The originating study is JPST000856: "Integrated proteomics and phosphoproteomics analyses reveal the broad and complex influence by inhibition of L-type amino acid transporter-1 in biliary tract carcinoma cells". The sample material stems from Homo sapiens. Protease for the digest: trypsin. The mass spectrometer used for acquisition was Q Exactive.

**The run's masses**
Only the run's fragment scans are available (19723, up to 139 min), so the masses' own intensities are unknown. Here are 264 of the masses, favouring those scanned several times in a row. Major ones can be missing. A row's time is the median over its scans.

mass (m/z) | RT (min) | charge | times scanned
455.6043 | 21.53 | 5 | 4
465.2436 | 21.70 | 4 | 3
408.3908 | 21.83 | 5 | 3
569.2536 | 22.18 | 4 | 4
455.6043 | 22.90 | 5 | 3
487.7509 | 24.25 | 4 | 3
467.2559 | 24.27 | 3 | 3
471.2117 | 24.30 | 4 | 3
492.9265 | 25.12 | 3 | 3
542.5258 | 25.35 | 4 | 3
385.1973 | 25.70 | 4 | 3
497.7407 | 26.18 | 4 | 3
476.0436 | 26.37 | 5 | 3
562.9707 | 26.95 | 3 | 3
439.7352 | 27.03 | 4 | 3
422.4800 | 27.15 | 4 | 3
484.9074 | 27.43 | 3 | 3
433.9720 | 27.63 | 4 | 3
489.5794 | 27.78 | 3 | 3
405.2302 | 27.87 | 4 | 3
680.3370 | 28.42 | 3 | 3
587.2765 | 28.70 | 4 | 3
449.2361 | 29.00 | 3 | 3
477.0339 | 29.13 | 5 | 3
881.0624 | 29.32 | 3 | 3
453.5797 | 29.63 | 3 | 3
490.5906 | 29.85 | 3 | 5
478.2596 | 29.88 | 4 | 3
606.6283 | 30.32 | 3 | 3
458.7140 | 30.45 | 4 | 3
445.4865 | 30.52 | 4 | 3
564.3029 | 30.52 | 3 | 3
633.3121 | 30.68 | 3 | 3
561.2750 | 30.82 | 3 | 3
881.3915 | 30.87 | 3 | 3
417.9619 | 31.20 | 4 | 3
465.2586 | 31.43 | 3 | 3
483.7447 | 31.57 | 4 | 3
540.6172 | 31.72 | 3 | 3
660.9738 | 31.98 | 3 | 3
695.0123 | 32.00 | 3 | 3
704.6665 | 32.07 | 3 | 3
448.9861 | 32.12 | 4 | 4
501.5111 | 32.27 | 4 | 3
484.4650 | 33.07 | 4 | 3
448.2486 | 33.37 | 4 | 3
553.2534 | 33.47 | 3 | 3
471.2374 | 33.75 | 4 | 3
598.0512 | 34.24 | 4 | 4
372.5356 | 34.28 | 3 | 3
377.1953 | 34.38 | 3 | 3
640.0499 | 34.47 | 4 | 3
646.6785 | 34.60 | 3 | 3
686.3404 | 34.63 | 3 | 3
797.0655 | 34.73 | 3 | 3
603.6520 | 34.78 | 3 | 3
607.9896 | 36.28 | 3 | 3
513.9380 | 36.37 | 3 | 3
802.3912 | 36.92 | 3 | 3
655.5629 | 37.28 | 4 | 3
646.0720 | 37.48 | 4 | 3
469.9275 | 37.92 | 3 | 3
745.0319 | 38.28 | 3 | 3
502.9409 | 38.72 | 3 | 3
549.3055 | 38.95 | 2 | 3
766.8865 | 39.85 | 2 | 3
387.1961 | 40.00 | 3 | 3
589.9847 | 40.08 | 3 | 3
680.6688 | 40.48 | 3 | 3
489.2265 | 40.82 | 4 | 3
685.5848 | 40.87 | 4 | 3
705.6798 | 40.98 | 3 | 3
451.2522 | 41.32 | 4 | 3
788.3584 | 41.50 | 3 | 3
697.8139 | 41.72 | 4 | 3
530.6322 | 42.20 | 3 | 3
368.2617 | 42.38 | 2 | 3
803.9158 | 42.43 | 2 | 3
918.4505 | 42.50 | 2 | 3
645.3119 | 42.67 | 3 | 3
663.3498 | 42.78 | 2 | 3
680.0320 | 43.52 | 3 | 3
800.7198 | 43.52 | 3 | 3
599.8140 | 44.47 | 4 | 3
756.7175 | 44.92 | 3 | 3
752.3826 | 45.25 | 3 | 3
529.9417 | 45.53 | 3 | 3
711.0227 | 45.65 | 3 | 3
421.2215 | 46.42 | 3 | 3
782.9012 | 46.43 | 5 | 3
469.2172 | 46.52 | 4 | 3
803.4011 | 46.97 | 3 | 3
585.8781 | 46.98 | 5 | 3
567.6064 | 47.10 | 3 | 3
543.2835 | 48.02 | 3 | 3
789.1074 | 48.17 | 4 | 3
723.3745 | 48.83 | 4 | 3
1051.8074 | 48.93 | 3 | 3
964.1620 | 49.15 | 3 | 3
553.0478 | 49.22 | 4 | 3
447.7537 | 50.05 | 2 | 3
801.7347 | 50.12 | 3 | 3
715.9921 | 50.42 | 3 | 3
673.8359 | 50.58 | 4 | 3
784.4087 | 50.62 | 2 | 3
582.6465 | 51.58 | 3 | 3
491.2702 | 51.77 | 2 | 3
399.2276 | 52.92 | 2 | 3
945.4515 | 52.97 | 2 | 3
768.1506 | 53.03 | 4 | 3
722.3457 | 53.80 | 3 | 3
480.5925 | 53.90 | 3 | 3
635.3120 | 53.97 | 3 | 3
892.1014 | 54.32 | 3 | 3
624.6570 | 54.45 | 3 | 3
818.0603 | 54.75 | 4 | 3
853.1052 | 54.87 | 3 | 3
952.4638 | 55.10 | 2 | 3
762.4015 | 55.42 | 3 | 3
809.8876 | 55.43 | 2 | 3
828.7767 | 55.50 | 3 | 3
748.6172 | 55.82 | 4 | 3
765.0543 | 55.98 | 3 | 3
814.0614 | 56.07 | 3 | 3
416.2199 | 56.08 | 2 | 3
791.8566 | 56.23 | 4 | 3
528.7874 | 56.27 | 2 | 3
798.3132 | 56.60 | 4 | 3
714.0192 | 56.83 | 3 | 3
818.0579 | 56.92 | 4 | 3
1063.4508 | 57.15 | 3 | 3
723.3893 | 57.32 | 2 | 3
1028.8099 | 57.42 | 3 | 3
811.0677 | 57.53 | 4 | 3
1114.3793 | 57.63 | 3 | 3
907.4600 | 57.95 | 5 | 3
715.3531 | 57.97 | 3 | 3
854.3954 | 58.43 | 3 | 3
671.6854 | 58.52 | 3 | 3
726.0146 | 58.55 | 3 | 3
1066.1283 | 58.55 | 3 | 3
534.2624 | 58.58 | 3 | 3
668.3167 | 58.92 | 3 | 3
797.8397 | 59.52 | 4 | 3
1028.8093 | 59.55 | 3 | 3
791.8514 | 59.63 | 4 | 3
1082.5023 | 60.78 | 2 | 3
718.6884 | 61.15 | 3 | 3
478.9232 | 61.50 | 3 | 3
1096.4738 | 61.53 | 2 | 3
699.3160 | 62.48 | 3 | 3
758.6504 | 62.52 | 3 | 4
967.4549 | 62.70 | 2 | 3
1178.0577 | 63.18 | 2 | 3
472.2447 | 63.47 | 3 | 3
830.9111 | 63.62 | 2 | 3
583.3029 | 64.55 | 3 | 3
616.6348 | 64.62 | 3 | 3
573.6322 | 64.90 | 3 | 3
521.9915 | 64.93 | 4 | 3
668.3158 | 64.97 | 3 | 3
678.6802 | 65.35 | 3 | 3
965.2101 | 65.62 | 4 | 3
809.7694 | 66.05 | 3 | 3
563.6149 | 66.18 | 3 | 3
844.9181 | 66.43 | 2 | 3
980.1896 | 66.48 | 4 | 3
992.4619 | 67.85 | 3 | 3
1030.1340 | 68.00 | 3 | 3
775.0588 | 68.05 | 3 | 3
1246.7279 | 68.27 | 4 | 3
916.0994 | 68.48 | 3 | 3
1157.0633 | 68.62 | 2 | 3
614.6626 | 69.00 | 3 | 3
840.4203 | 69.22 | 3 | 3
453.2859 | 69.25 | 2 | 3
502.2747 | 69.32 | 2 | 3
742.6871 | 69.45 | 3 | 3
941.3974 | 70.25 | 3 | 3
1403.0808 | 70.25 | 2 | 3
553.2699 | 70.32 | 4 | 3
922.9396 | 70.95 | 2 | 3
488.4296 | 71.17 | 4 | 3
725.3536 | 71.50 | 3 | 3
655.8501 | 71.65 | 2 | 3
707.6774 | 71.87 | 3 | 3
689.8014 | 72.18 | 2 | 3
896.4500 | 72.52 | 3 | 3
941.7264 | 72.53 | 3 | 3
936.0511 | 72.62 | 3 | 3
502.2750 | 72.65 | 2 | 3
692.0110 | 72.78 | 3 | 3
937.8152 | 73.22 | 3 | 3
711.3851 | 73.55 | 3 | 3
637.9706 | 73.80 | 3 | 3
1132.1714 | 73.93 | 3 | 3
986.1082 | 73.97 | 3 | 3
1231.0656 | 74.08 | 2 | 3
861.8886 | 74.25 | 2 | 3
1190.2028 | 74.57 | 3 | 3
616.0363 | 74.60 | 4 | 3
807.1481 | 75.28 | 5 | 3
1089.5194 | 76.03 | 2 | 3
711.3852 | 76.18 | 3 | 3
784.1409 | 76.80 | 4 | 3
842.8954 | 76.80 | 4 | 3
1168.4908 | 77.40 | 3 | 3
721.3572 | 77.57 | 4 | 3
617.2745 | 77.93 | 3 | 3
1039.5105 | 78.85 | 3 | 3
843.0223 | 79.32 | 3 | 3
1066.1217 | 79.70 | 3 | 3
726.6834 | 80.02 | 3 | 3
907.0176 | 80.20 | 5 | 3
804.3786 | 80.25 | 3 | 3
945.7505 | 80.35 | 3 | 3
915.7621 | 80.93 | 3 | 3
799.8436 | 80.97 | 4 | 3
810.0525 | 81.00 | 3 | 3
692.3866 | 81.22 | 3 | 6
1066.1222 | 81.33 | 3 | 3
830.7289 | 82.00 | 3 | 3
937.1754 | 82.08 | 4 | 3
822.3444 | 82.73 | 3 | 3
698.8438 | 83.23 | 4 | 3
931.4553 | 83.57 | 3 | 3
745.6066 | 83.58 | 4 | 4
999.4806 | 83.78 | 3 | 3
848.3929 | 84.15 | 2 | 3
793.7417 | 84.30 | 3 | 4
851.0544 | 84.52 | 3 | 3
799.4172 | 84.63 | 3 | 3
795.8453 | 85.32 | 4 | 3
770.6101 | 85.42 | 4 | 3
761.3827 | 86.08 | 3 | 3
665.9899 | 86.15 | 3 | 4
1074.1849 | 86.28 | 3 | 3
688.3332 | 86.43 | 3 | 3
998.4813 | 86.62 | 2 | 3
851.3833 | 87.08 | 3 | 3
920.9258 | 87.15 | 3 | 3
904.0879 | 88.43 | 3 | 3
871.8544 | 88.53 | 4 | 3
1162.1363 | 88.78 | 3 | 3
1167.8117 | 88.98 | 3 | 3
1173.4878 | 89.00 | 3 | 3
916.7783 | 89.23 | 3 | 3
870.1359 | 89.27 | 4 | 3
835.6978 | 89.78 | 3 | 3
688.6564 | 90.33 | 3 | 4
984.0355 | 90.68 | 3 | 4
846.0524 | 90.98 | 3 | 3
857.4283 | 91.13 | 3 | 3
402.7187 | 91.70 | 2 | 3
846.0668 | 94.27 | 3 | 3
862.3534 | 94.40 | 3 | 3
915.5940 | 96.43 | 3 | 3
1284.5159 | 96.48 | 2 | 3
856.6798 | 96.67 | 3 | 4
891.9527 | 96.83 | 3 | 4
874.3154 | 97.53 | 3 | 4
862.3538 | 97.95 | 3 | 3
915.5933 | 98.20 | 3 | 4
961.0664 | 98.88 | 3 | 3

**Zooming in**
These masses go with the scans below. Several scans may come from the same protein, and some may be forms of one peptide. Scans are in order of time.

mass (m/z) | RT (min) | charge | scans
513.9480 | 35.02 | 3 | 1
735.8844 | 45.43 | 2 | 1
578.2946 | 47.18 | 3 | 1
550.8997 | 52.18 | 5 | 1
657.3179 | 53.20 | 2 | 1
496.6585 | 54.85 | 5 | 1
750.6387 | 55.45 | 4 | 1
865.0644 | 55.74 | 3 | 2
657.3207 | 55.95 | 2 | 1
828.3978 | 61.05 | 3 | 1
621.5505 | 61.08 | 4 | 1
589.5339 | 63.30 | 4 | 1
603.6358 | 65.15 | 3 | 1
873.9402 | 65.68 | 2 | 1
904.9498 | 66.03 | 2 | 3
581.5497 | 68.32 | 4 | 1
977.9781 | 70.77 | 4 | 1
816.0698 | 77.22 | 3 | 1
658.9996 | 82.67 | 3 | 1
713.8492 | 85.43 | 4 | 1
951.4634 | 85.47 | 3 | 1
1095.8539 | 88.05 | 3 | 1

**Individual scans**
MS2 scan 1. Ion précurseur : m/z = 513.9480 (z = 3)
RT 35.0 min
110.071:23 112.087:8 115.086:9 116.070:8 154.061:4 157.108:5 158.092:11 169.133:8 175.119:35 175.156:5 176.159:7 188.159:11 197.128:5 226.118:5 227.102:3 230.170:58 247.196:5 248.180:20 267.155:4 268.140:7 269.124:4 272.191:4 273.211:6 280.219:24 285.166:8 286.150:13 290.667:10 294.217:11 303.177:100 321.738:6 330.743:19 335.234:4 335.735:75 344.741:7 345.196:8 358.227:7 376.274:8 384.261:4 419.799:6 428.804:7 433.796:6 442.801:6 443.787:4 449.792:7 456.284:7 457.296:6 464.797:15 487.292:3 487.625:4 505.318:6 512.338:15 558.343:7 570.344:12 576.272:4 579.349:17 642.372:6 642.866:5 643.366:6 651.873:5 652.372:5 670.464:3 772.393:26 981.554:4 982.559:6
Peptide call: (tmt)-K(tmt)T(ph)PVASDQR - 99%
Source protein: Proliferation marker protein Ki-67 (MKI67, P46013)
Explained peaks: 112.087 (imm. R-NH3), 157.108 (y1-H2O), 158.092 (y1-NH3), 175.119 (y1), 230.170 (whole tag), 285.166 (y2-H2O), 286.150 (y2-NH3), 294.217 (b1 2+), 303.177 (y2), 335.735 (b2-H3PO4 2+), 384.261 (b3-H3PO4 2+), 433.796 (b4-H3PO4 2+), 570.344 (b7-H3PO4 2+), 576.272 (y5), 670.464 (b2-H3PO4), 772.393 (y7)

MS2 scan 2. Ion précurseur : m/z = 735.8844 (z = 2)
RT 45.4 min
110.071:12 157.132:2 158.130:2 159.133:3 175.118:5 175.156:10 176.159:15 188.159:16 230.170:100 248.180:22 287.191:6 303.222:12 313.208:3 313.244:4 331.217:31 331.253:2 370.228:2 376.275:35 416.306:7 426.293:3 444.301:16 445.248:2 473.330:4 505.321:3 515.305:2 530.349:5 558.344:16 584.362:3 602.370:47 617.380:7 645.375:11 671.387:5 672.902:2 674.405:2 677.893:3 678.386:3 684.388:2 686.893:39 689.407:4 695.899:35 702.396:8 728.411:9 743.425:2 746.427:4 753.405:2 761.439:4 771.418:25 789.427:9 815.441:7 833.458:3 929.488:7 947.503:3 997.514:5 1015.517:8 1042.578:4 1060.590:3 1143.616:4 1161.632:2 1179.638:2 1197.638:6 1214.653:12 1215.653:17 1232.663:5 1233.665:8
Peptide call: (tmt)-TLNSGS(ph)PEK(tmt) - 98%
Source protein: Condensin-2 complex subunit D3 (NCAPD3, P42695)
Explained peaks: 230.170 (whole tag), 303.222 (a1), 331.217 (b1), 376.275 (y1), 416.306 (a2), 426.293 (b2-H2O), 444.301 (b2), 505.321 (y2), 530.349 (a3), 558.344 (b3), 584.362 (y3-H2O), 602.370 (y3), 617.380 (a4), 645.375 (b4), 671.387 (y4-H3PO4), 674.405 (a5), 684.388 (b5-H2O), 686.893 (precursor-H3PO4 2+), 702.396 (b5), 728.411 (y5-H3PO4), 771.418 (b6-H3PO4), 815.441 (y6-H3PO4), 929.488 (y7-H3PO4), 997.514 (b8-H3PO4), 1042.578 (y8-H3PO4)

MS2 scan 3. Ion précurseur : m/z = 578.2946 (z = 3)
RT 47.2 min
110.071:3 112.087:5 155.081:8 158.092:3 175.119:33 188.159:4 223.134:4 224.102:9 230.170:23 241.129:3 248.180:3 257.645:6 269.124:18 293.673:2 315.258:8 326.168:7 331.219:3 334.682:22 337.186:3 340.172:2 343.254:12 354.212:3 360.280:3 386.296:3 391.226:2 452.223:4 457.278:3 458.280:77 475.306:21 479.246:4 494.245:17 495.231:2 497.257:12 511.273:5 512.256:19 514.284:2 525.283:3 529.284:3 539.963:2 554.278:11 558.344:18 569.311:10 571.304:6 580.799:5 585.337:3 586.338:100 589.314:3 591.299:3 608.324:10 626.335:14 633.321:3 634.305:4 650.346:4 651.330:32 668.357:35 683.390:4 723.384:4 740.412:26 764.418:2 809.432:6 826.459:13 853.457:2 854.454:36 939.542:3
Peptide call: (tmt)-LDQPGNLPGS(ph)NRR - 99%
Source protein: Proliferation marker protein Ki-67 (MKI67, P46013)
Explained peaks: 112.087 (imm. R-NH3), 155.081 (int. PG), 158.092 (y1-NH3), 175.119 (y1), 223.134 (y3 2+), 230.170 (whole tag), 257.645 (y4-H3PO4 2+), 269.124 (int. PGN), 315.258 (a1), 331.219 (y2), 334.682 (y6-H3PO4 2+), 343.254 (b1), 391.226 (y7-H3PO4 2+), 458.280 (b2), 514.284 (y4-H3PO4), 525.283 (y10-H3PO4 2+), 558.344 (a3), 569.311 (b3-NH3), 571.304 (y5-H3PO4), 586.338 (b3), 589.314 (y11-H3PO4 2+), 668.357 (y6-H3PO4), 683.390 (b4), 723.384 (b5-NH3), 740.412 (b5), 826.459 (a6), 854.454 (b6)

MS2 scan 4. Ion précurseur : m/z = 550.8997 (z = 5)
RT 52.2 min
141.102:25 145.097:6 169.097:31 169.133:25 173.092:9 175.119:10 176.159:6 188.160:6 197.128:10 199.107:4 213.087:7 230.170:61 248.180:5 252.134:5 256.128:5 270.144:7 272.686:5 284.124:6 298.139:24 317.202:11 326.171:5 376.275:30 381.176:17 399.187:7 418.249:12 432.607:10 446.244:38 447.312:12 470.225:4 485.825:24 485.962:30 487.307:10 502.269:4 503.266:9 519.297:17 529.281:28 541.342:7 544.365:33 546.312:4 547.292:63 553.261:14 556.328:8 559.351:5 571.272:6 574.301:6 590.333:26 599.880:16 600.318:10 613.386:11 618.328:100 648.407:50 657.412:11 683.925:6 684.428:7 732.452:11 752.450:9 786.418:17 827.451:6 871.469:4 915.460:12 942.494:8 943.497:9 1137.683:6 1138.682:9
Peptide call: (tmt)-SETAPAETATPAPVEK(tmt)S(ph)PAK(tmt) isolated at M+1 - 99%
Source protein: Histone H1.5 (H1-5, P16401)
Explained peaks: 141.102 (int. AP-CO), 145.097 (int. TA-CO), 169.097 (int. AP), 169.133 (int. PV-CO), 173.092 (int. TA), 197.128 (int. PV), 199.107 (int. TP), 230.170 (whole tag), 252.134 (int. TAP-H2O), 270.144 (int. TAP), 272.686 (y3 2+), 298.139 (int. PAE), 317.202 (b1), 326.171 (int. PVE), 376.275 (y1), 399.187 (int. ETAP), 418.249 (a2), 446.244 (b2), 447.312 (y2), 470.225 (int. PAETA), 485.825 (y5-H3PO4 2+), 487.307 (int. EK(tmt)), 519.297 (a3), 529.281 (b3-H2O), 544.365 (y3), 547.292 (b3), 571.272 (int. PAETAT), 590.333 (y6-H2O 2+), 599.880 (y7-H3PO4 2+), 600.318 (b4-H2O), 613.386 (y4-H3PO4), 618.328 (b4), 648.407 (y8-H3PO4 2+), 683.925 (y9-H3PO4 2+), 684.428 (y9-H3PO4 2+ isotope), 732.452 (y10-H3PO4 2+), 786.418 (b6), 915.460 (b7)

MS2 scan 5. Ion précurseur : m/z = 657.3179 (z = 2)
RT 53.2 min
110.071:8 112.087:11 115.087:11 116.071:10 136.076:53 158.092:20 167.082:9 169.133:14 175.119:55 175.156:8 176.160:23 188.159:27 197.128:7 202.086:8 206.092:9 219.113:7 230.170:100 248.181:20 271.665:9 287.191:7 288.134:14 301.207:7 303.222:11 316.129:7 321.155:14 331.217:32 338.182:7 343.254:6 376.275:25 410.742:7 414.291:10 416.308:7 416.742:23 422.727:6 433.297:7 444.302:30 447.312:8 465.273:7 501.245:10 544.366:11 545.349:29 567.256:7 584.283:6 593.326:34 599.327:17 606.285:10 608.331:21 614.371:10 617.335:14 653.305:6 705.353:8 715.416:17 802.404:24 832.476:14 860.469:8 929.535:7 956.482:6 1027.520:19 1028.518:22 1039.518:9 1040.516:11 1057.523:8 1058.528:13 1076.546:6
Peptide call: (tmt)-TITST(ph)YYR - 75% / (tmt)-TITS(ph)TYYR - 25%
Source protein: Ras-related protein Rab-35 (RAB35, Q15286)
Explained peaks (top candidate): 112.087 (imm. R-NH3), 136.076 (imm. Y), 158.092 (y1-NH3), 175.119 (y1), 230.170 (whole tag), 303.222 (a1), 321.155 (y2-NH3), 331.217 (b1), 338.182 (y2), 416.308 (a2), 444.302 (b2), 501.245 (y3), 545.349 (b3), 584.283 (y4-H3PO4), 608.331 (precursor-H3PO4 2+), 614.371 (b4-H2O), 715.416 (b5-H3PO4)

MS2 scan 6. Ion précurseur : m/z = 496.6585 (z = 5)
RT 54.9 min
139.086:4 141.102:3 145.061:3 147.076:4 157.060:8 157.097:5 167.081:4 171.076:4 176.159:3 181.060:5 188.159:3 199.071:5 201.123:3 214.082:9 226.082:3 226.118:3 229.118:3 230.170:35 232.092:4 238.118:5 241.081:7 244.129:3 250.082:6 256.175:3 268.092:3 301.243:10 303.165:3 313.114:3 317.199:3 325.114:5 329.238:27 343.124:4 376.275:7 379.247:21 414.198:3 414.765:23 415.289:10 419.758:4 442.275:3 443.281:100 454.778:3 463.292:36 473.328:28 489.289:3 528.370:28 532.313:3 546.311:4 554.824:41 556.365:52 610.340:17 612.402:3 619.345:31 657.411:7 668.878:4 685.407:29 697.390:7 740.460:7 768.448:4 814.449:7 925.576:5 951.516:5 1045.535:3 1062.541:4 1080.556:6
Peptide call: (tmt)-VNLEESSGVENS(ph)PAGARPK(tmt) - 99%
Source protein: Sec1 family domain-containing protein 1 (SCFD1, Q8WVM8)
Explained peaks: 145.061 (int. SG), 157.097 (int. GV), 201.123 (int. VE-CO), 214.082 (int. SSG-H2O), 226.118 (int. PAG), 229.118 (int. VE), 230.170 (whole tag), 232.092 (int. SSG), 244.129 (int. SGV), 301.243 (a1), 329.238 (b1), 376.275 (y1), 379.247 (y5 2+), 414.765 (y6 2+), 415.289 (a2), 443.281 (b2), 454.778 (y7-NH3 2+), 463.292 (y7 2+), 473.328 (y2), 528.370 (a3), 554.824 (y9-H3PO4 2+), 556.365 (b3), 612.402 (y3-NH3), 619.345 (y10-H3PO4 2+), 657.411 (a4), 668.878 (y11-H3PO4 2+), 685.407 (b4), 697.390 (y12-H3PO4 2+), 740.460 (y5-NH3), 814.449 (b5), 925.576 (y7), 1045.535 (b8)

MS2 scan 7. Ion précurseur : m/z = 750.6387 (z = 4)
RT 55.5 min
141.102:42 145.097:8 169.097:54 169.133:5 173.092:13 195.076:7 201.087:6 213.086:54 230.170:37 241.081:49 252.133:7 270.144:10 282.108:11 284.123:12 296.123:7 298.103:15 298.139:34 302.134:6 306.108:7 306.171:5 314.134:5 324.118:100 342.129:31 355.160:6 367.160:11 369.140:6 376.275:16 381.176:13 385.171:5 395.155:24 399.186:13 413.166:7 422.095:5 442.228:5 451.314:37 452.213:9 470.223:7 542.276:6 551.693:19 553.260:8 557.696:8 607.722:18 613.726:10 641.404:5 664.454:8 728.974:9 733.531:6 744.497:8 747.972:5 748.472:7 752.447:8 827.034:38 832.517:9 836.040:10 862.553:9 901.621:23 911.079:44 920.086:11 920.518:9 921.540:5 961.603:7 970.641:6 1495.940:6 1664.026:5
Peptide call: (ac)-S(ph)ETAPAETATPAPVEK(tmt)S(ph)PAK(tmt)K(tmt) - 75% / (ac)-SET(ph)APAETATPAPVEK(tmt)S(ph)PAK(tmt)K(tmt) - 15%
Source protein: Histone H1.5 (H1-5, P16401)
Explained peaks (top candidate): 230.170 (whole tag), 241.081 (b2-H3PO4), 252.133 (int. TAP-H2O), 270.144 (int. TAP), 284.123 (int. ETA-H2O), 298.139 (int. PAE), 302.134 (int. ETA), 342.129 (b3-H3PO4), 376.275 (y1), 399.186 (int. ETAP), 413.166 (b4-H3PO4), 422.095 (b3-H2O), 451.314 (y4 2+), 470.223 (int. PAETA), 664.454 (y6-H3PO4 2+), 728.974 (y7-H3PO4 2+), 733.531 (y2), 827.034 (y9-H3PO4 2+), 862.553 (y10-H3PO4 2+), 901.621 (y4), 911.079 (y11-H3PO4 2+), 961.603 (y12-H3PO4 2+), 970.641 (y5-H3PO4)

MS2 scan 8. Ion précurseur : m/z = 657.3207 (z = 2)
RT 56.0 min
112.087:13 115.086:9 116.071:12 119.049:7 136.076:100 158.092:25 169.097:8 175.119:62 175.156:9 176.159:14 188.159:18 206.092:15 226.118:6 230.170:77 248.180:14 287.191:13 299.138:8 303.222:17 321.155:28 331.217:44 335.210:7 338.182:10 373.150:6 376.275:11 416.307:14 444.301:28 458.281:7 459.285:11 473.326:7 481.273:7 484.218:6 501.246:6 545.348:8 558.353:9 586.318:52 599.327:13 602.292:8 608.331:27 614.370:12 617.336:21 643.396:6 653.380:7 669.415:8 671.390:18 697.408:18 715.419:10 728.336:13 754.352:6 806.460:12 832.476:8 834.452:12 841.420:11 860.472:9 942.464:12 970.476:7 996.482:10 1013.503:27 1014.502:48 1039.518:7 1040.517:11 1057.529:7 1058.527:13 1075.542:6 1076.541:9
Peptide call: (tmt)-TITS(ph)TYYR - 95%
Source protein: Ras-related protein Rab-35 (RAB35, Q15286)
Explained peaks: 112.087 (imm. R-NH3), 136.076 (imm. Y), 158.092 (y1-NH3), 175.119 (y1), 230.170 (whole tag), 303.222 (a1), 321.155 (y2-NH3), 331.217 (b1), 338.182 (y2), 416.307 (a2), 444.301 (b2), 484.218 (y3-NH3), 501.246 (y3), 545.348 (b3), 602.292 (y4), 608.331 (precursor-H3PO4 2+), 614.370 (b4-H3PO4), 715.419 (b5-H3PO4)

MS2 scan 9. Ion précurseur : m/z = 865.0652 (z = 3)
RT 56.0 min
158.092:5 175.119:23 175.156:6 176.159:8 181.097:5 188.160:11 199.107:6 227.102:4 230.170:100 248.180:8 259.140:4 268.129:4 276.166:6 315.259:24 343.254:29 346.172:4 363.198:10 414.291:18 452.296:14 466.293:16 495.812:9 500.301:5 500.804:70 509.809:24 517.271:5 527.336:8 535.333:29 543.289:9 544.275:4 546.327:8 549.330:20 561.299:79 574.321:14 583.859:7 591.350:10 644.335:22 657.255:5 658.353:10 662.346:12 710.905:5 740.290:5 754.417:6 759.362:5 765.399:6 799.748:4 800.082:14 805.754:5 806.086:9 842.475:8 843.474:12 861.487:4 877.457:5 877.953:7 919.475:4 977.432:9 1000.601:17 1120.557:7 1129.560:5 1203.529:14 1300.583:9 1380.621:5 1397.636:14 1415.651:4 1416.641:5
Peptide call: (tmt)-IAC(cam)K(tmt)S(ph)PPPESMDT(ph)PTSTR - 98%
Source protein: Proliferation marker protein Ki-67 (MKI67, P46013)
Explained peaks: 158.092 (y1-NH3), 175.119 (y1), 181.097 (int. PT-H2O), 199.107 (int. PT), 227.102 (int. PE), 230.170 (whole tag), 259.140 (y2-NH3), 276.166 (y2), 315.259 (a1), 343.254 (b1), 346.172 (y3-NH3), 363.198 (y3), 414.291 (b2), 466.293 (b4 2+), 500.804 (b5-H3PO4 2+), 543.289 (y5-H2O), 544.275 (y5-NH3), 546.327 (a3), 549.330 (b6-H3PO4 2+), 561.299 (y5), 574.321 (b3), 644.335 (y6-H3PO4), 657.255 (int. PPESMD), 710.905 (b9-H3PO4 2+), 754.417 (b10-H3PO4 2+), 759.362 (y7-H3PO4), 877.457 (b12-H3PO4 2+), 877.953 (b12-H3PO4 2+ isotope), 977.432 (y9-H3PO4), 1000.601 (b5-H3PO4), 1203.529 (y11-H3PO4), 1300.583 (y12-H3PO4), 1397.636 (y13-H3PO4)

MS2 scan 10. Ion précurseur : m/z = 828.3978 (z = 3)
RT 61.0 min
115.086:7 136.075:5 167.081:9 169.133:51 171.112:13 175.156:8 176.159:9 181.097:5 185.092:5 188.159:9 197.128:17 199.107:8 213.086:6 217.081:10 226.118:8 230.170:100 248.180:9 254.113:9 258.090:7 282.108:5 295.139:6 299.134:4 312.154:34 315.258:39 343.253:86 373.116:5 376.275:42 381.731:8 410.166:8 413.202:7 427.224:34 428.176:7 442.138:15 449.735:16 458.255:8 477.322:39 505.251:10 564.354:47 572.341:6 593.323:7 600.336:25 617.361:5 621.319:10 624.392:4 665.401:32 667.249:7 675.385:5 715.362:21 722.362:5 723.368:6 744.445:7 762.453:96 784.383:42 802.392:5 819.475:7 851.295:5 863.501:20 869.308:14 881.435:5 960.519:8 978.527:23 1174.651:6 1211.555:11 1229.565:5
Peptide call: (tmt)-IPC(cam)DS(ph)PQSDPVDTPTSTK(tmt) - 90% / (tmt)-IPC(cam)DSPQS(ph)DPVDTPTSTK(tmt) - 10%
Source protein: Proliferation marker protein Ki-67 (MKI67, P46013)
Explained peaks (top candidate): 169.133 (int. PV-CO), 171.112 (int. TP-CO), 181.097 (int. TP-H2O), 185.092 (int. DP-CO), 197.128 (int. PV), 199.107 (int. TP), 213.086 (int. DP), 217.081 (int. DT), 226.118 (int. PQ), 230.170 (whole tag), 258.090 (int. PC(cam)), 312.154 (int. DPV), 315.258 (a1), 343.253 (b1), 373.116 (int. PC(cam)D), 376.275 (y1), 381.731 (y5 2+), 413.202 (int. PVDT), 428.176 (int. PQSD), 477.322 (y2), 564.354 (y3), 572.341 (a3), 600.336 (b3), 665.401 (y4), 715.362 (b4), 744.445 (y5-H2O), 762.453 (y5), 784.383 (b5-H3PO4), 863.501 (y6), 881.435 (b6-H3PO4), 960.519 (y7-H2O), 978.527 (y7), 1174.651 (y9), 1211.555 (b9-H3PO4)

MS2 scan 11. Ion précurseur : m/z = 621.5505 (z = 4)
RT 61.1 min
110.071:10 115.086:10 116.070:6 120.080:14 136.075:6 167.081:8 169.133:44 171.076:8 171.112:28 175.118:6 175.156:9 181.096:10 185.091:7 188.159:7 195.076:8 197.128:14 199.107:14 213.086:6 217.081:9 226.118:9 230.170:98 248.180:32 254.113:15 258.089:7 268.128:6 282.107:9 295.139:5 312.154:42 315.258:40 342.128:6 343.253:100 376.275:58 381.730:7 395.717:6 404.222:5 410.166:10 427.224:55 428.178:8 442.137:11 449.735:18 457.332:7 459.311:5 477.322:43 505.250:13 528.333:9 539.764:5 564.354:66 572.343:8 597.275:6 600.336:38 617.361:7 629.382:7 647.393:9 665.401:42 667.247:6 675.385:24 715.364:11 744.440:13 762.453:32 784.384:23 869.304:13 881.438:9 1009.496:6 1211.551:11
Same neutral mass as scan 10, at another charge and at about the same time. Shared peaks include that scan's b3, b4, y1, y2, y3, y4, y5 and y5 2+.
Peptide call: (tmt)-IPC(cam)DS(ph)PQSDPVDTPTSTK(tmt) - 98%
Source protein: Proliferation marker protein Ki-67 (MKI67, P46013)
Explained peaks: 169.133 (int. PV-CO), 171.112 (int. TP-CO), 181.096 (int. TP-H2O), 185.091 (int. DP-CO), 197.128 (int. PV), 199.107 (int. TP), 213.086 (int. DP), 217.081 (int. DT), 226.118 (int. PQ), 230.170 (whole tag), 258.089 (int. PC(cam)), 312.154 (int. DPV), 315.258 (a1), 343.253 (b1), 376.275 (y1), 381.730 (y5 2+), 428.178 (int. PQSD), 459.311 (y2-H2O), 477.322 (y2), 564.354 (y3), 572.343 (a3), 600.336 (b3), 647.393 (y4-H2O), 665.401 (y4), 715.364 (b4), 744.440 (y5-H2O), 762.453 (y5), 784.384 (b5-H3PO4), 881.438 (b6-H3PO4), 1009.496 (b7-H3PO4), 1211.551 (b9-H3PO4)

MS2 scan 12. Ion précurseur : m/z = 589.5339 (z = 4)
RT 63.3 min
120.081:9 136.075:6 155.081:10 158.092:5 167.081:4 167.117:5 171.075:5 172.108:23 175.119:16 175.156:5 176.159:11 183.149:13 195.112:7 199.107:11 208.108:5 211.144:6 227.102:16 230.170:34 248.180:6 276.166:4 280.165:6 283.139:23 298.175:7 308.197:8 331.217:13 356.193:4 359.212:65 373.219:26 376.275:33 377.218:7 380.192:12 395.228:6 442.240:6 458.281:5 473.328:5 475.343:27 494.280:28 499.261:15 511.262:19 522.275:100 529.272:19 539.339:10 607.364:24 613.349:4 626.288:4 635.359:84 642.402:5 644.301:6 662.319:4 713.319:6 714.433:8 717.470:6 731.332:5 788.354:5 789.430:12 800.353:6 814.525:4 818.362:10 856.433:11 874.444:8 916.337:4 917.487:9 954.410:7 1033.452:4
Peptide call: (tmt)-EYIPGQPPLSQSSDSS(ph)PTR - 95%
Source protein: Bifunctional glutamate/proline--tRNA ligase (EPRS1, P07814)
Explained peaks: 136.075 (imm. Y), 155.081 (int. PG), 158.092 (y1-NH3), 167.117 (int. PP-CO), 175.119 (y1), 183.149 (int. IP-CO), 195.112 (int. PP), 199.107 (int. PT), 211.144 (int. IP), 230.170 (whole tag), 276.166 (y2), 280.165 (int. PLS-H2O), 283.139 (int. PGQ), 298.175 (int. PLS), 308.197 (int. PPL), 331.217 (a1), 356.193 (y3-NH3), 359.212 (b1), 373.219 (y3), 380.192 (int. PGQP), 395.228 (int. PPLS), 442.240 (y4-H3PO4), 494.280 (a2), 522.275 (b2), 529.272 (y5-H3PO4), 607.364 (a3), 635.359 (b3), 644.301 (y6-H3PO4), 731.332 (y7-H3PO4), 789.430 (b5), 818.362 (y8-H3PO4), 916.337 (y8), 917.487 (b6), 1033.452 (y10-H3PO4)

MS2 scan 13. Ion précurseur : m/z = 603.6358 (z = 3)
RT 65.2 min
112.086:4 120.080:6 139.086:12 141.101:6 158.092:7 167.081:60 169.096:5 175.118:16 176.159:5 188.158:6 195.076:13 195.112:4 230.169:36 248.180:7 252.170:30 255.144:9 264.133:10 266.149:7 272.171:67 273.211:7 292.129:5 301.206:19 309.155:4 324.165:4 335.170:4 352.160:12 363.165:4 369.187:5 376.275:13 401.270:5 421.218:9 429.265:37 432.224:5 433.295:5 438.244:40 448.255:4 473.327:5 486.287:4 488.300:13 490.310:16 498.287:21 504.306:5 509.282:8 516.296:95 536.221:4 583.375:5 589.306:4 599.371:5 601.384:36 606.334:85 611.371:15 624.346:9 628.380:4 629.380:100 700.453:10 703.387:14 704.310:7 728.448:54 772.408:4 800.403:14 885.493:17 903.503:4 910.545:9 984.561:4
Peptide call: (tmt)-AQSLVIS(ph)PPAPS(ph)PR - 99%
Source protein: Proliferation marker protein Ki-67 (MKI67, P46013)
Explained peaks: 112.086 (imm. R-NH3), 141.101 (int. PA-CO), 158.092 (y1-NH3), 169.096 (int. PA), 175.118 (y1), 195.112 (int. PP), 230.169 (whole tag), 255.144 (y2-NH3), 266.149 (int. PPA), 272.171 (y2), 273.211 (a1), 301.206 (b1), 401.270 (a2), 429.265 (b2), 438.244 (y4-H3PO4), 488.300 (a3), 498.287 (b3-H2O), 509.282 (y5-H3PO4), 516.296 (b3), 536.221 (y4), 601.384 (a4), 606.334 (y6-H3PO4), 611.371 (b4-H2O), 629.380 (b4), 700.453 (a5), 703.387 (y7-H3PO4), 704.310 (y6), 728.448 (b5), 910.545 (b7-H3PO4)

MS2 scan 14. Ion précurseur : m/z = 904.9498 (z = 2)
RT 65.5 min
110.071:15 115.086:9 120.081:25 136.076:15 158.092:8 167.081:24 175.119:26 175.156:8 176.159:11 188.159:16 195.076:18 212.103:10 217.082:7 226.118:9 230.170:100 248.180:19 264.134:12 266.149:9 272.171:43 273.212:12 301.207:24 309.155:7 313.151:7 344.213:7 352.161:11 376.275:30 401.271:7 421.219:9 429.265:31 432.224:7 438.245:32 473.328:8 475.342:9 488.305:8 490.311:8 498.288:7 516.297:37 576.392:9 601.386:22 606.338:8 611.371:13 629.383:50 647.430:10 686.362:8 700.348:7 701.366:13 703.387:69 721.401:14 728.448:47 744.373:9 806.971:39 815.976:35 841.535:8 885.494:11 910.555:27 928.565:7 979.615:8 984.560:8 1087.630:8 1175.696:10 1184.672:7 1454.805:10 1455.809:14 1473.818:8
The same neutral mass as scan 13, in a different charge state and at about the same time. The peaks in common include scan 13's b1, b2, b3, b4, b5, y1 and y2.
Peptide call: (tmt)-AQSLVIS(ph)PPAPS(ph)PR - 99%
Source protein: Proliferation marker protein Ki-67 (MKI67, P46013)
Explained peaks: 158.092 (y1-NH3), 175.119 (y1), 230.170 (whole tag), 266.149 (int. PPA), 272.171 (y2), 273.212 (a1), 301.207 (b1), 401.271 (a2), 429.265 (b2), 438.245 (y4-H3PO4), 488.305 (a3), 498.288 (b3-H2O), 516.297 (b3), 601.386 (a4), 606.338 (y6-H3PO4), 611.371 (b4-H2O), 629.383 (b4), 703.387 (y7-H3PO4), 728.448 (b5), 841.535 (b6), 910.555 (b7-H3PO4), 1175.696 (b10-H3PO4)

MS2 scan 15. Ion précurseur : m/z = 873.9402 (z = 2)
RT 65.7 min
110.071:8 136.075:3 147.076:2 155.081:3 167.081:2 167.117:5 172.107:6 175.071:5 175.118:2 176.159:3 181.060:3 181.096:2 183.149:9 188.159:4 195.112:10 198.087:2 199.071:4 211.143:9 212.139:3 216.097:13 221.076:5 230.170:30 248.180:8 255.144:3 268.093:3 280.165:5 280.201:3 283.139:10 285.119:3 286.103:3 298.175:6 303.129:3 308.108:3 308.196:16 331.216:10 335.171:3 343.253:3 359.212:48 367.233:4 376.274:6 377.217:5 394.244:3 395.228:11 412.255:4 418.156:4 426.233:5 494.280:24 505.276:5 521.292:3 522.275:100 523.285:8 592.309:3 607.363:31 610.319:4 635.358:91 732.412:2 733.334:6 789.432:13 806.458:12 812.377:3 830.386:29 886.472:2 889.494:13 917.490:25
Against scan 12, this peptide measures about 608.24 Da lighter. Shared peaks include scan 12's b1, b2, b3, b5 and b6.
Peptide call: (tmt)-EYIPGQPPLSQSSD - 99%
Source protein: Bifunctional glutamate/proline--tRNA ligase (EPRS1, P07814)
Explained peaks: 136.075 (imm. Y), 147.076 (int. SS-CO), 155.081 (int. PG), 167.117 (int. PP-CO), 175.071 (int. SS), 183.149 (int. IP-CO), 195.112 (int. PP), 198.087 (int. SQ-H2O), 211.143 (int. IP), 216.097 (int. SQ), 221.076 (y2), 230.170 (whole tag), 280.165 (int. PLS-H2O), 283.139 (int. PGQ), 285.119 (int. SQS-H2O), 298.175 (int. PLS), 303.129 (int. SQS), 308.108 (y3), 308.196 (int. PPL), 331.216 (a1), 359.212 (b1), 395.228 (int. PPLS), 418.156 (y4-H2O), 426.233 (int. PLSQ), 494.280 (a2), 522.275 (b2), 523.285 (int. PPLSQ), 607.363 (a3), 610.319 (int. PPLSQS), 635.358 (b3), 732.412 (b4), 733.334 (y7), 789.432 (b5), 812.377 (y8-H2O), 830.386 (y8), 889.494 (a6), 917.490 (b6)

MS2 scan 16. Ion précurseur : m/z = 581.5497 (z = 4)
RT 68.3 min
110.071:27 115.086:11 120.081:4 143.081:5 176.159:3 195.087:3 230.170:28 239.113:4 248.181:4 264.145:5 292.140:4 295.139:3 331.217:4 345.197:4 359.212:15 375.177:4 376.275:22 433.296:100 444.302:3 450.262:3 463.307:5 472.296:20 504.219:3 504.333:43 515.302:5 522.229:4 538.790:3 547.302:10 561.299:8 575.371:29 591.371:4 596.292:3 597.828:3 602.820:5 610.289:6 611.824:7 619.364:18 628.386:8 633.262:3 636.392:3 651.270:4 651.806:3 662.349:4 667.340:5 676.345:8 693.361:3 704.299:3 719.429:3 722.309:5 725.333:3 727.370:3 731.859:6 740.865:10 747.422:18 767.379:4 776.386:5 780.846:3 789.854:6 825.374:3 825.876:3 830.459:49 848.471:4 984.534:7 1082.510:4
Peptide call: (tmt)-ELFQT(ph)PGHTEEAVAAGK(tmt) - 98%
Source protein: Proliferation marker protein Ki-67 (MKI67, P46013)
Explained peaks: 110.071 (imm. H), 115.086 (int. AA-CO), 120.081 (imm. F), 143.081 (int. AA), 195.087 (int. GH), 230.170 (whole tag), 239.113 (int. HT), 292.140 (int. PGH), 331.217 (a1), 359.212 (b1), 376.275 (y1), 433.296 (y2), 444.302 (a2), 472.296 (b2), 504.333 (y3), 522.229 (int. PGHTE), 561.299 (b8-H3PO4 2+), 575.371 (y4), 591.371 (a3), 610.289 (b8 2+), 611.824 (b9-H3PO4 2+), 619.364 (b3), 651.270 (int. PGHTEE), 651.806 (b9-H2O 2+), 676.345 (b10-H3PO4 2+), 719.429 (a4), 725.333 (b10 2+), 740.865 (b11-H3PO4 2+), 747.422 (b4), 776.386 (b12-H3PO4 2+), 780.846 (b11-H2O 2+), 789.854 (b11 2+), 825.374 (b12 2+), 825.876 (b12 2+ isotope), 830.459 (b5-H3PO4), 984.534 (b7-H3PO4), 1082.510 (b7)

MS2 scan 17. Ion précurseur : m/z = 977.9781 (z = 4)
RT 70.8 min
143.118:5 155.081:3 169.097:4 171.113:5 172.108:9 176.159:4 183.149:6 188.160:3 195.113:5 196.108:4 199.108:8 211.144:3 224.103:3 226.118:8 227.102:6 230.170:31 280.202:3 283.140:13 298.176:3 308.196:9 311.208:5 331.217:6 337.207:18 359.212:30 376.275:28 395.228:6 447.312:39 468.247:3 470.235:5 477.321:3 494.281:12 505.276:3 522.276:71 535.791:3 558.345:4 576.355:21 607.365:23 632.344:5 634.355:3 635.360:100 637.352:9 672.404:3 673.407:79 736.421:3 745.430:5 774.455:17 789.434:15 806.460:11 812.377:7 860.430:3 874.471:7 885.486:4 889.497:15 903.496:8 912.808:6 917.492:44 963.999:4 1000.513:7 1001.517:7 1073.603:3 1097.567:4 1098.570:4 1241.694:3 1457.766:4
Peptide call: (tmt)-EYIPGQPPLSQSSDSS(ph)PTRNSEPAGLETPEAK(tmt) isolated at M+1 - 35% / (tmt)-EYIPGQPPLS(ph)QSSDSSPTRNSEPAGLETPEAK(tmt) isolated at M+1 - 10% / (tmt)-EYIPGQPPLSQSSDS(ph)SPTRNSEPAGLETPEAK(tmt) isolated at M+1 - 10% / (tmt)-EYIPGQPPLSQSS(ph)DSSPTRNSEPAGLETPEAK(tmt) isolated at M+1 - 10%
Source protein: Bifunctional glutamate/proline--tRNA ligase (EPRS1, P07814), if the peptide is right
Explained peaks (top candidate): 143.118 (int. GL-CO), 155.081 (int. PG), 169.097 (int. PA), 171.113 (int. GL), 183.149 (int. IP-CO), 195.113 (int. PP), 199.108 (int. PT), 211.144 (int. IP), 226.118 (int. QP), 227.102 (int. EP), 230.170 (whole tag), 283.140 (int. PGQ), 298.176 (int. PLS), 308.196 (int. PPL), 331.217 (a1), 337.207 (y4 2+), 359.212 (b1), 376.275 (y1), 395.228 (int. PPLS), 447.312 (y2), 468.247 (int. PAGLE), 494.281 (a2), 522.276 (b2), 558.345 (y3-H2O), 576.355 (y3), 607.365 (a3), 635.360 (b3), 673.407 (y4), 774.455 (y5), 789.434 (b5), 885.486 (y6-H2O), 889.497 (a6), 903.496 (y6), 917.492 (b6), 1073.603 (y8), 1241.694 (y10), 1457.766 (y12)

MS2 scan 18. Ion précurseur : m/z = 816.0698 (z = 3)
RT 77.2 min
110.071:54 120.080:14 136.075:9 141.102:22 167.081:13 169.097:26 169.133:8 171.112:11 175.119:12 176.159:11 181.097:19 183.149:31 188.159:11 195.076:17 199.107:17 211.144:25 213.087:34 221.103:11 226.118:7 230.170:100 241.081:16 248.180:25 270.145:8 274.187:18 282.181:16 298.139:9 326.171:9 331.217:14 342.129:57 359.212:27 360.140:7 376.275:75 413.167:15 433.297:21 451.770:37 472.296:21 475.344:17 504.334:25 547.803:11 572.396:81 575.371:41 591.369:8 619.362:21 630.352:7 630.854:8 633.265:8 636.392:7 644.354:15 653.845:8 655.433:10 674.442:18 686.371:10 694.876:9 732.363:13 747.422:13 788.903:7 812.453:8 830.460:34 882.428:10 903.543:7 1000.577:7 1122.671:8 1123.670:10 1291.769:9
Peptide call: (tmt)-ELFQT(ph)PGHT(ph)EELVAAGK(tmt) isolated at M+1 - 99%
Source protein: Proliferation marker protein Ki-67 (MKI67, P46013)
Explained peaks: 110.071 (imm. H), 120.080 (imm. F), 230.170 (whole tag), 331.217 (a1), 359.212 (b1), 376.275 (y1), 433.297 (y2), 472.296 (b2), 504.334 (y3), 575.371 (y4), 591.369 (a3), 619.362 (b3), 674.442 (y5), 747.422 (b4), 830.460 (b5-H3PO4)

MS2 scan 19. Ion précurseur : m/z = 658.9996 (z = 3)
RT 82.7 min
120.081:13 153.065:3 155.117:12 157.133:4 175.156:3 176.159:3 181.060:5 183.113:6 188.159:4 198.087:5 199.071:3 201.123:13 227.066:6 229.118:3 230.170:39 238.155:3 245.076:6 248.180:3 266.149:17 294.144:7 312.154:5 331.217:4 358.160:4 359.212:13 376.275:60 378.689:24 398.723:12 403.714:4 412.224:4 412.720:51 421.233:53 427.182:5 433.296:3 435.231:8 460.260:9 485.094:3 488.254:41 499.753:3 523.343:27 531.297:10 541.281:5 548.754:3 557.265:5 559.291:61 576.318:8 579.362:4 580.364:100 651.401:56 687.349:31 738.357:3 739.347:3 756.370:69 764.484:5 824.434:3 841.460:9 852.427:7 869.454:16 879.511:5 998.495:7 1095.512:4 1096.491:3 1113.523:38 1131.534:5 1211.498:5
Peptide call: (tmt)-EEAQS(ph)LEDLAGFK(tmt) - 99%
Source protein: Proliferation marker protein Ki-67 (MKI67, P46013)
Explained peaks: 120.081 (imm. F), 201.123 (int. DL-CO), 227.066 (int. ED-H2O), 229.118 (int. DL), 230.170 (whole tag), 245.076 (int. ED), 331.217 (a1), 358.160 (int. LED), 359.212 (b1), 376.275 (y1), 460.260 (a2), 488.254 (b2), 523.343 (y2), 531.297 (a3), 541.281 (b3-H2O), 559.291 (b3), 580.364 (y3), 651.401 (y4), 687.349 (b4), 756.370 (b5-H3PO4), 764.484 (y5), 869.454 (b6-H3PO4), 879.511 (y6), 998.495 (b7-H3PO4), 1113.523 (b8-H3PO4), 1211.498 (b8)

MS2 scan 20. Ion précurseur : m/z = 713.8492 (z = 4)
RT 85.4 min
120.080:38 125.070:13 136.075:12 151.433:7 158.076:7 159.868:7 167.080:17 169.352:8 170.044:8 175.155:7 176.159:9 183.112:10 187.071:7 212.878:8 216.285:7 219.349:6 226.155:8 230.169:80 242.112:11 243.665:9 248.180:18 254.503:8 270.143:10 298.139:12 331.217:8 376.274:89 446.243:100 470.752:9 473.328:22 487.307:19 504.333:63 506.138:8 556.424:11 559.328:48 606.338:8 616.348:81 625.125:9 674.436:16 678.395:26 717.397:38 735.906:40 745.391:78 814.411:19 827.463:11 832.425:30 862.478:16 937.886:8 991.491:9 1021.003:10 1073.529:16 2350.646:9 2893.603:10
Peptide call: (tmt)-TDLGESTAS(ph)LDS(ph)IVRDEGIQK(tmt) - 75% / (tmt)-TDLGEST(ph)ASLDS(ph)IVRDEGIQK(tmt) - 25%
Source protein: Cadherin EGF LAG seven-pass G-type receptor 1 (CELSR1, Q9NYQ6)
Explained peaks (top candidate): 187.071 (int. GE), 230.169 (whole tag), 331.217 (b1), 376.274 (y1), 446.243 (b2), 487.307 (y2-NH3), 504.333 (y2), 559.328 (b3), 616.348 (b4), 674.436 (y4), 678.395 (y10-H3PO4 2+), 717.397 (a5), 735.906 (y11-H3PO4 2+), 745.391 (b5), 814.411 (b6-H2O), 832.425 (b6), 1073.529 (b9-H3PO4)

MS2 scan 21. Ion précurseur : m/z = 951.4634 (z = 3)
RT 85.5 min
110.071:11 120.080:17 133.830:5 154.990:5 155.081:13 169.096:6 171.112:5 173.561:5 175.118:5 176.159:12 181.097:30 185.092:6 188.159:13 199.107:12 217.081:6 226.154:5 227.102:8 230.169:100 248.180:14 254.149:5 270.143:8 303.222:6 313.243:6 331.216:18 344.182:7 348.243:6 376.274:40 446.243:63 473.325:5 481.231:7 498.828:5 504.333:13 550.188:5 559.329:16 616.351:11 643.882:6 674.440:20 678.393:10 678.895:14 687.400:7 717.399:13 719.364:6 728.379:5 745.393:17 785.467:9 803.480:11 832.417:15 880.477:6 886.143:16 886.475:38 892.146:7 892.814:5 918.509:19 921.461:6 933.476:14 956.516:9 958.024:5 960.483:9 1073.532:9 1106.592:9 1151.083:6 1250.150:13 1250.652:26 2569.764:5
Peptide call: (tmt)-TDLGESTAS(ph)LDS(ph)IVRDEGIQK(tmt) - 95%
Source protein: Cadherin EGF LAG seven-pass G-type receptor 1 (CELSR1, Q9NYQ6)
Explained peaks: 230.169 (whole tag), 303.222 (a1), 331.216 (b1), 376.274 (y1), 446.243 (b2), 504.333 (y2), 559.329 (b3), 616.351 (b4), 643.882 (y9 2+), 674.440 (y4), 678.393 (y10-H3PO4 2+), 678.895 (y10-H3PO4 2+ isotope), 717.399 (a5), 745.393 (b5), 785.467 (y5-H2O), 803.480 (y5), 832.417 (b6), 918.509 (y6), 933.476 (b7), 1073.532 (b9-H3PO4)

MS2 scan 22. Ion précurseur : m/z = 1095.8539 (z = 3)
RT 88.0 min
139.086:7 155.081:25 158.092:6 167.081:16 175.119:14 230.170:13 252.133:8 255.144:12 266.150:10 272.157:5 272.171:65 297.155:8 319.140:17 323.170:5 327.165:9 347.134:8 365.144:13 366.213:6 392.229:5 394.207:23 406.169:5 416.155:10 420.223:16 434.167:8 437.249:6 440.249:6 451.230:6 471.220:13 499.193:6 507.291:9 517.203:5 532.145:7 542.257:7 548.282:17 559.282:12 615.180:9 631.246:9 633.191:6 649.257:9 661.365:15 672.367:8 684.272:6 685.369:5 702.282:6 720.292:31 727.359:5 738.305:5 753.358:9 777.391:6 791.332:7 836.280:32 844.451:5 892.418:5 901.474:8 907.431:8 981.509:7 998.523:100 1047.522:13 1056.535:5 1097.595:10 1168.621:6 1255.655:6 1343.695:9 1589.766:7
Peptide call: no reliable match

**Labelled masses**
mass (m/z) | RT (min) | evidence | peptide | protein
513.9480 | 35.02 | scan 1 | (tmt)-K(tmt)T(ph)PVASDQR | MKI67
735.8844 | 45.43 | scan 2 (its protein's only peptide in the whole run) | (tmt)-TLNSGS(ph)PEK(tmt) | NCAPD3 (rests on one peptide)
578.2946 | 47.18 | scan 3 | (tmt)-LDQPGNLPGS(ph)NRR | MKI67
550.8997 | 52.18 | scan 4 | (tmt)-SETAPAETATPAPVEK(tmt)S(ph)PAK(tmt) isolated at M+1 | H1-5
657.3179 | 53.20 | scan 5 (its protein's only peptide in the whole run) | (tmt)-TITST(ph)YYR (site uncertain) | RAB35 (rests on one peptide)
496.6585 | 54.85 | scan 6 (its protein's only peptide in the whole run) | (tmt)-VNLEESSGVENS(ph)PAGARPK(tmt) | SCFD1 (rests on one peptide)
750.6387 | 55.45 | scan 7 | (ac)-S(ph)ETAPAETATPAPVEK(tmt)S(ph)PAK(tmt)K(tmt) (site uncertain) | H1-5
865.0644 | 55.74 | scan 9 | (tmt)-IAC(cam)K(tmt)S(ph)PPPESMDT(ph)PTSTR | MKI67
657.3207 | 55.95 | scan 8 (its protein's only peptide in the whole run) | (tmt)-TITS(ph)TYYR | RAB35 (rests on one peptide)
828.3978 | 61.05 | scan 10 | (tmt)-IPC(cam)DS(ph)PQSDPVDTPTSTK(tmt) (site uncertain) | MKI67
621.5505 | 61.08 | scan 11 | (tmt)-IPC(cam)DS(ph)PQSDPVDTPTSTK(tmt) | MKI67
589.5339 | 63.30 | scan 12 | (tmt)-EYIPGQPPLSQSSDSS(ph)PTR | EPRS1
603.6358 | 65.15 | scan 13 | (tmt)-AQSLVIS(ph)PPAPS(ph)PR | MKI67
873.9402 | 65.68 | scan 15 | (tmt)-EYIPGQPPLSQSSD | EPRS1
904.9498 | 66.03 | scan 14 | (tmt)-AQSLVIS(ph)PPAPS(ph)PR | MKI67
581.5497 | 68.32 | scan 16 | (tmt)-ELFQT(ph)PGHTEEAVAAGK(tmt) | MKI67
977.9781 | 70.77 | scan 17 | (tmt)-EYIPGQPPLSQSSDSS(ph)PTRNSEPAGLETPEAK(tmt) isolated at M+1 (only a guess) | EPRS1, if the peptide is right
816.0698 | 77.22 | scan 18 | (tmt)-ELFQT(ph)PGHT(ph)EELVAAGK(tmt) isolated at M+1 | MKI67
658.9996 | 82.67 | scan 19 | (tmt)-EEAQS(ph)LEDLAGFK(tmt) | MKI67
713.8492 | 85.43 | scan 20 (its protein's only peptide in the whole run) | (tmt)-TDLGESTAS(ph)LDS(ph)IVRDEGIQK(tmt) (site uncertain) | CELSR1 (rests on one peptide)
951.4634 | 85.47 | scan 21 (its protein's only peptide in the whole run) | (tmt)-TDLGESTAS(ph)LDS(ph)IVRDEGIQK(tmt) | CELSR1 (rests on one peptide)
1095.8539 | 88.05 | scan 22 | not assigned | -

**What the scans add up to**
- Scans 1, 3, 9, 10, 11, 13, 14, 16, 18 and 19: 8 peptides of Proliferation marker protein Ki-67 (MKI67, P46013). These scans cover residues 573-595, 1094-1106, 1229-1245, 1249-1266, 1351-1367, 1806-1818 and 2101-2118 of its 3256 residues.
- Scans 4 and 7: 2 peptides of Histone H1.5 (H1-5, P16401). These scans cover residues 2-22 of its 226 residues.
- Scans 12 and 15: 2 peptides of Bifunctional glutamate/proline--tRNA ligase (EPRS1, P07814). These scans cover residues 871-889 of its 1512 residues. Scan 17 may belong here too.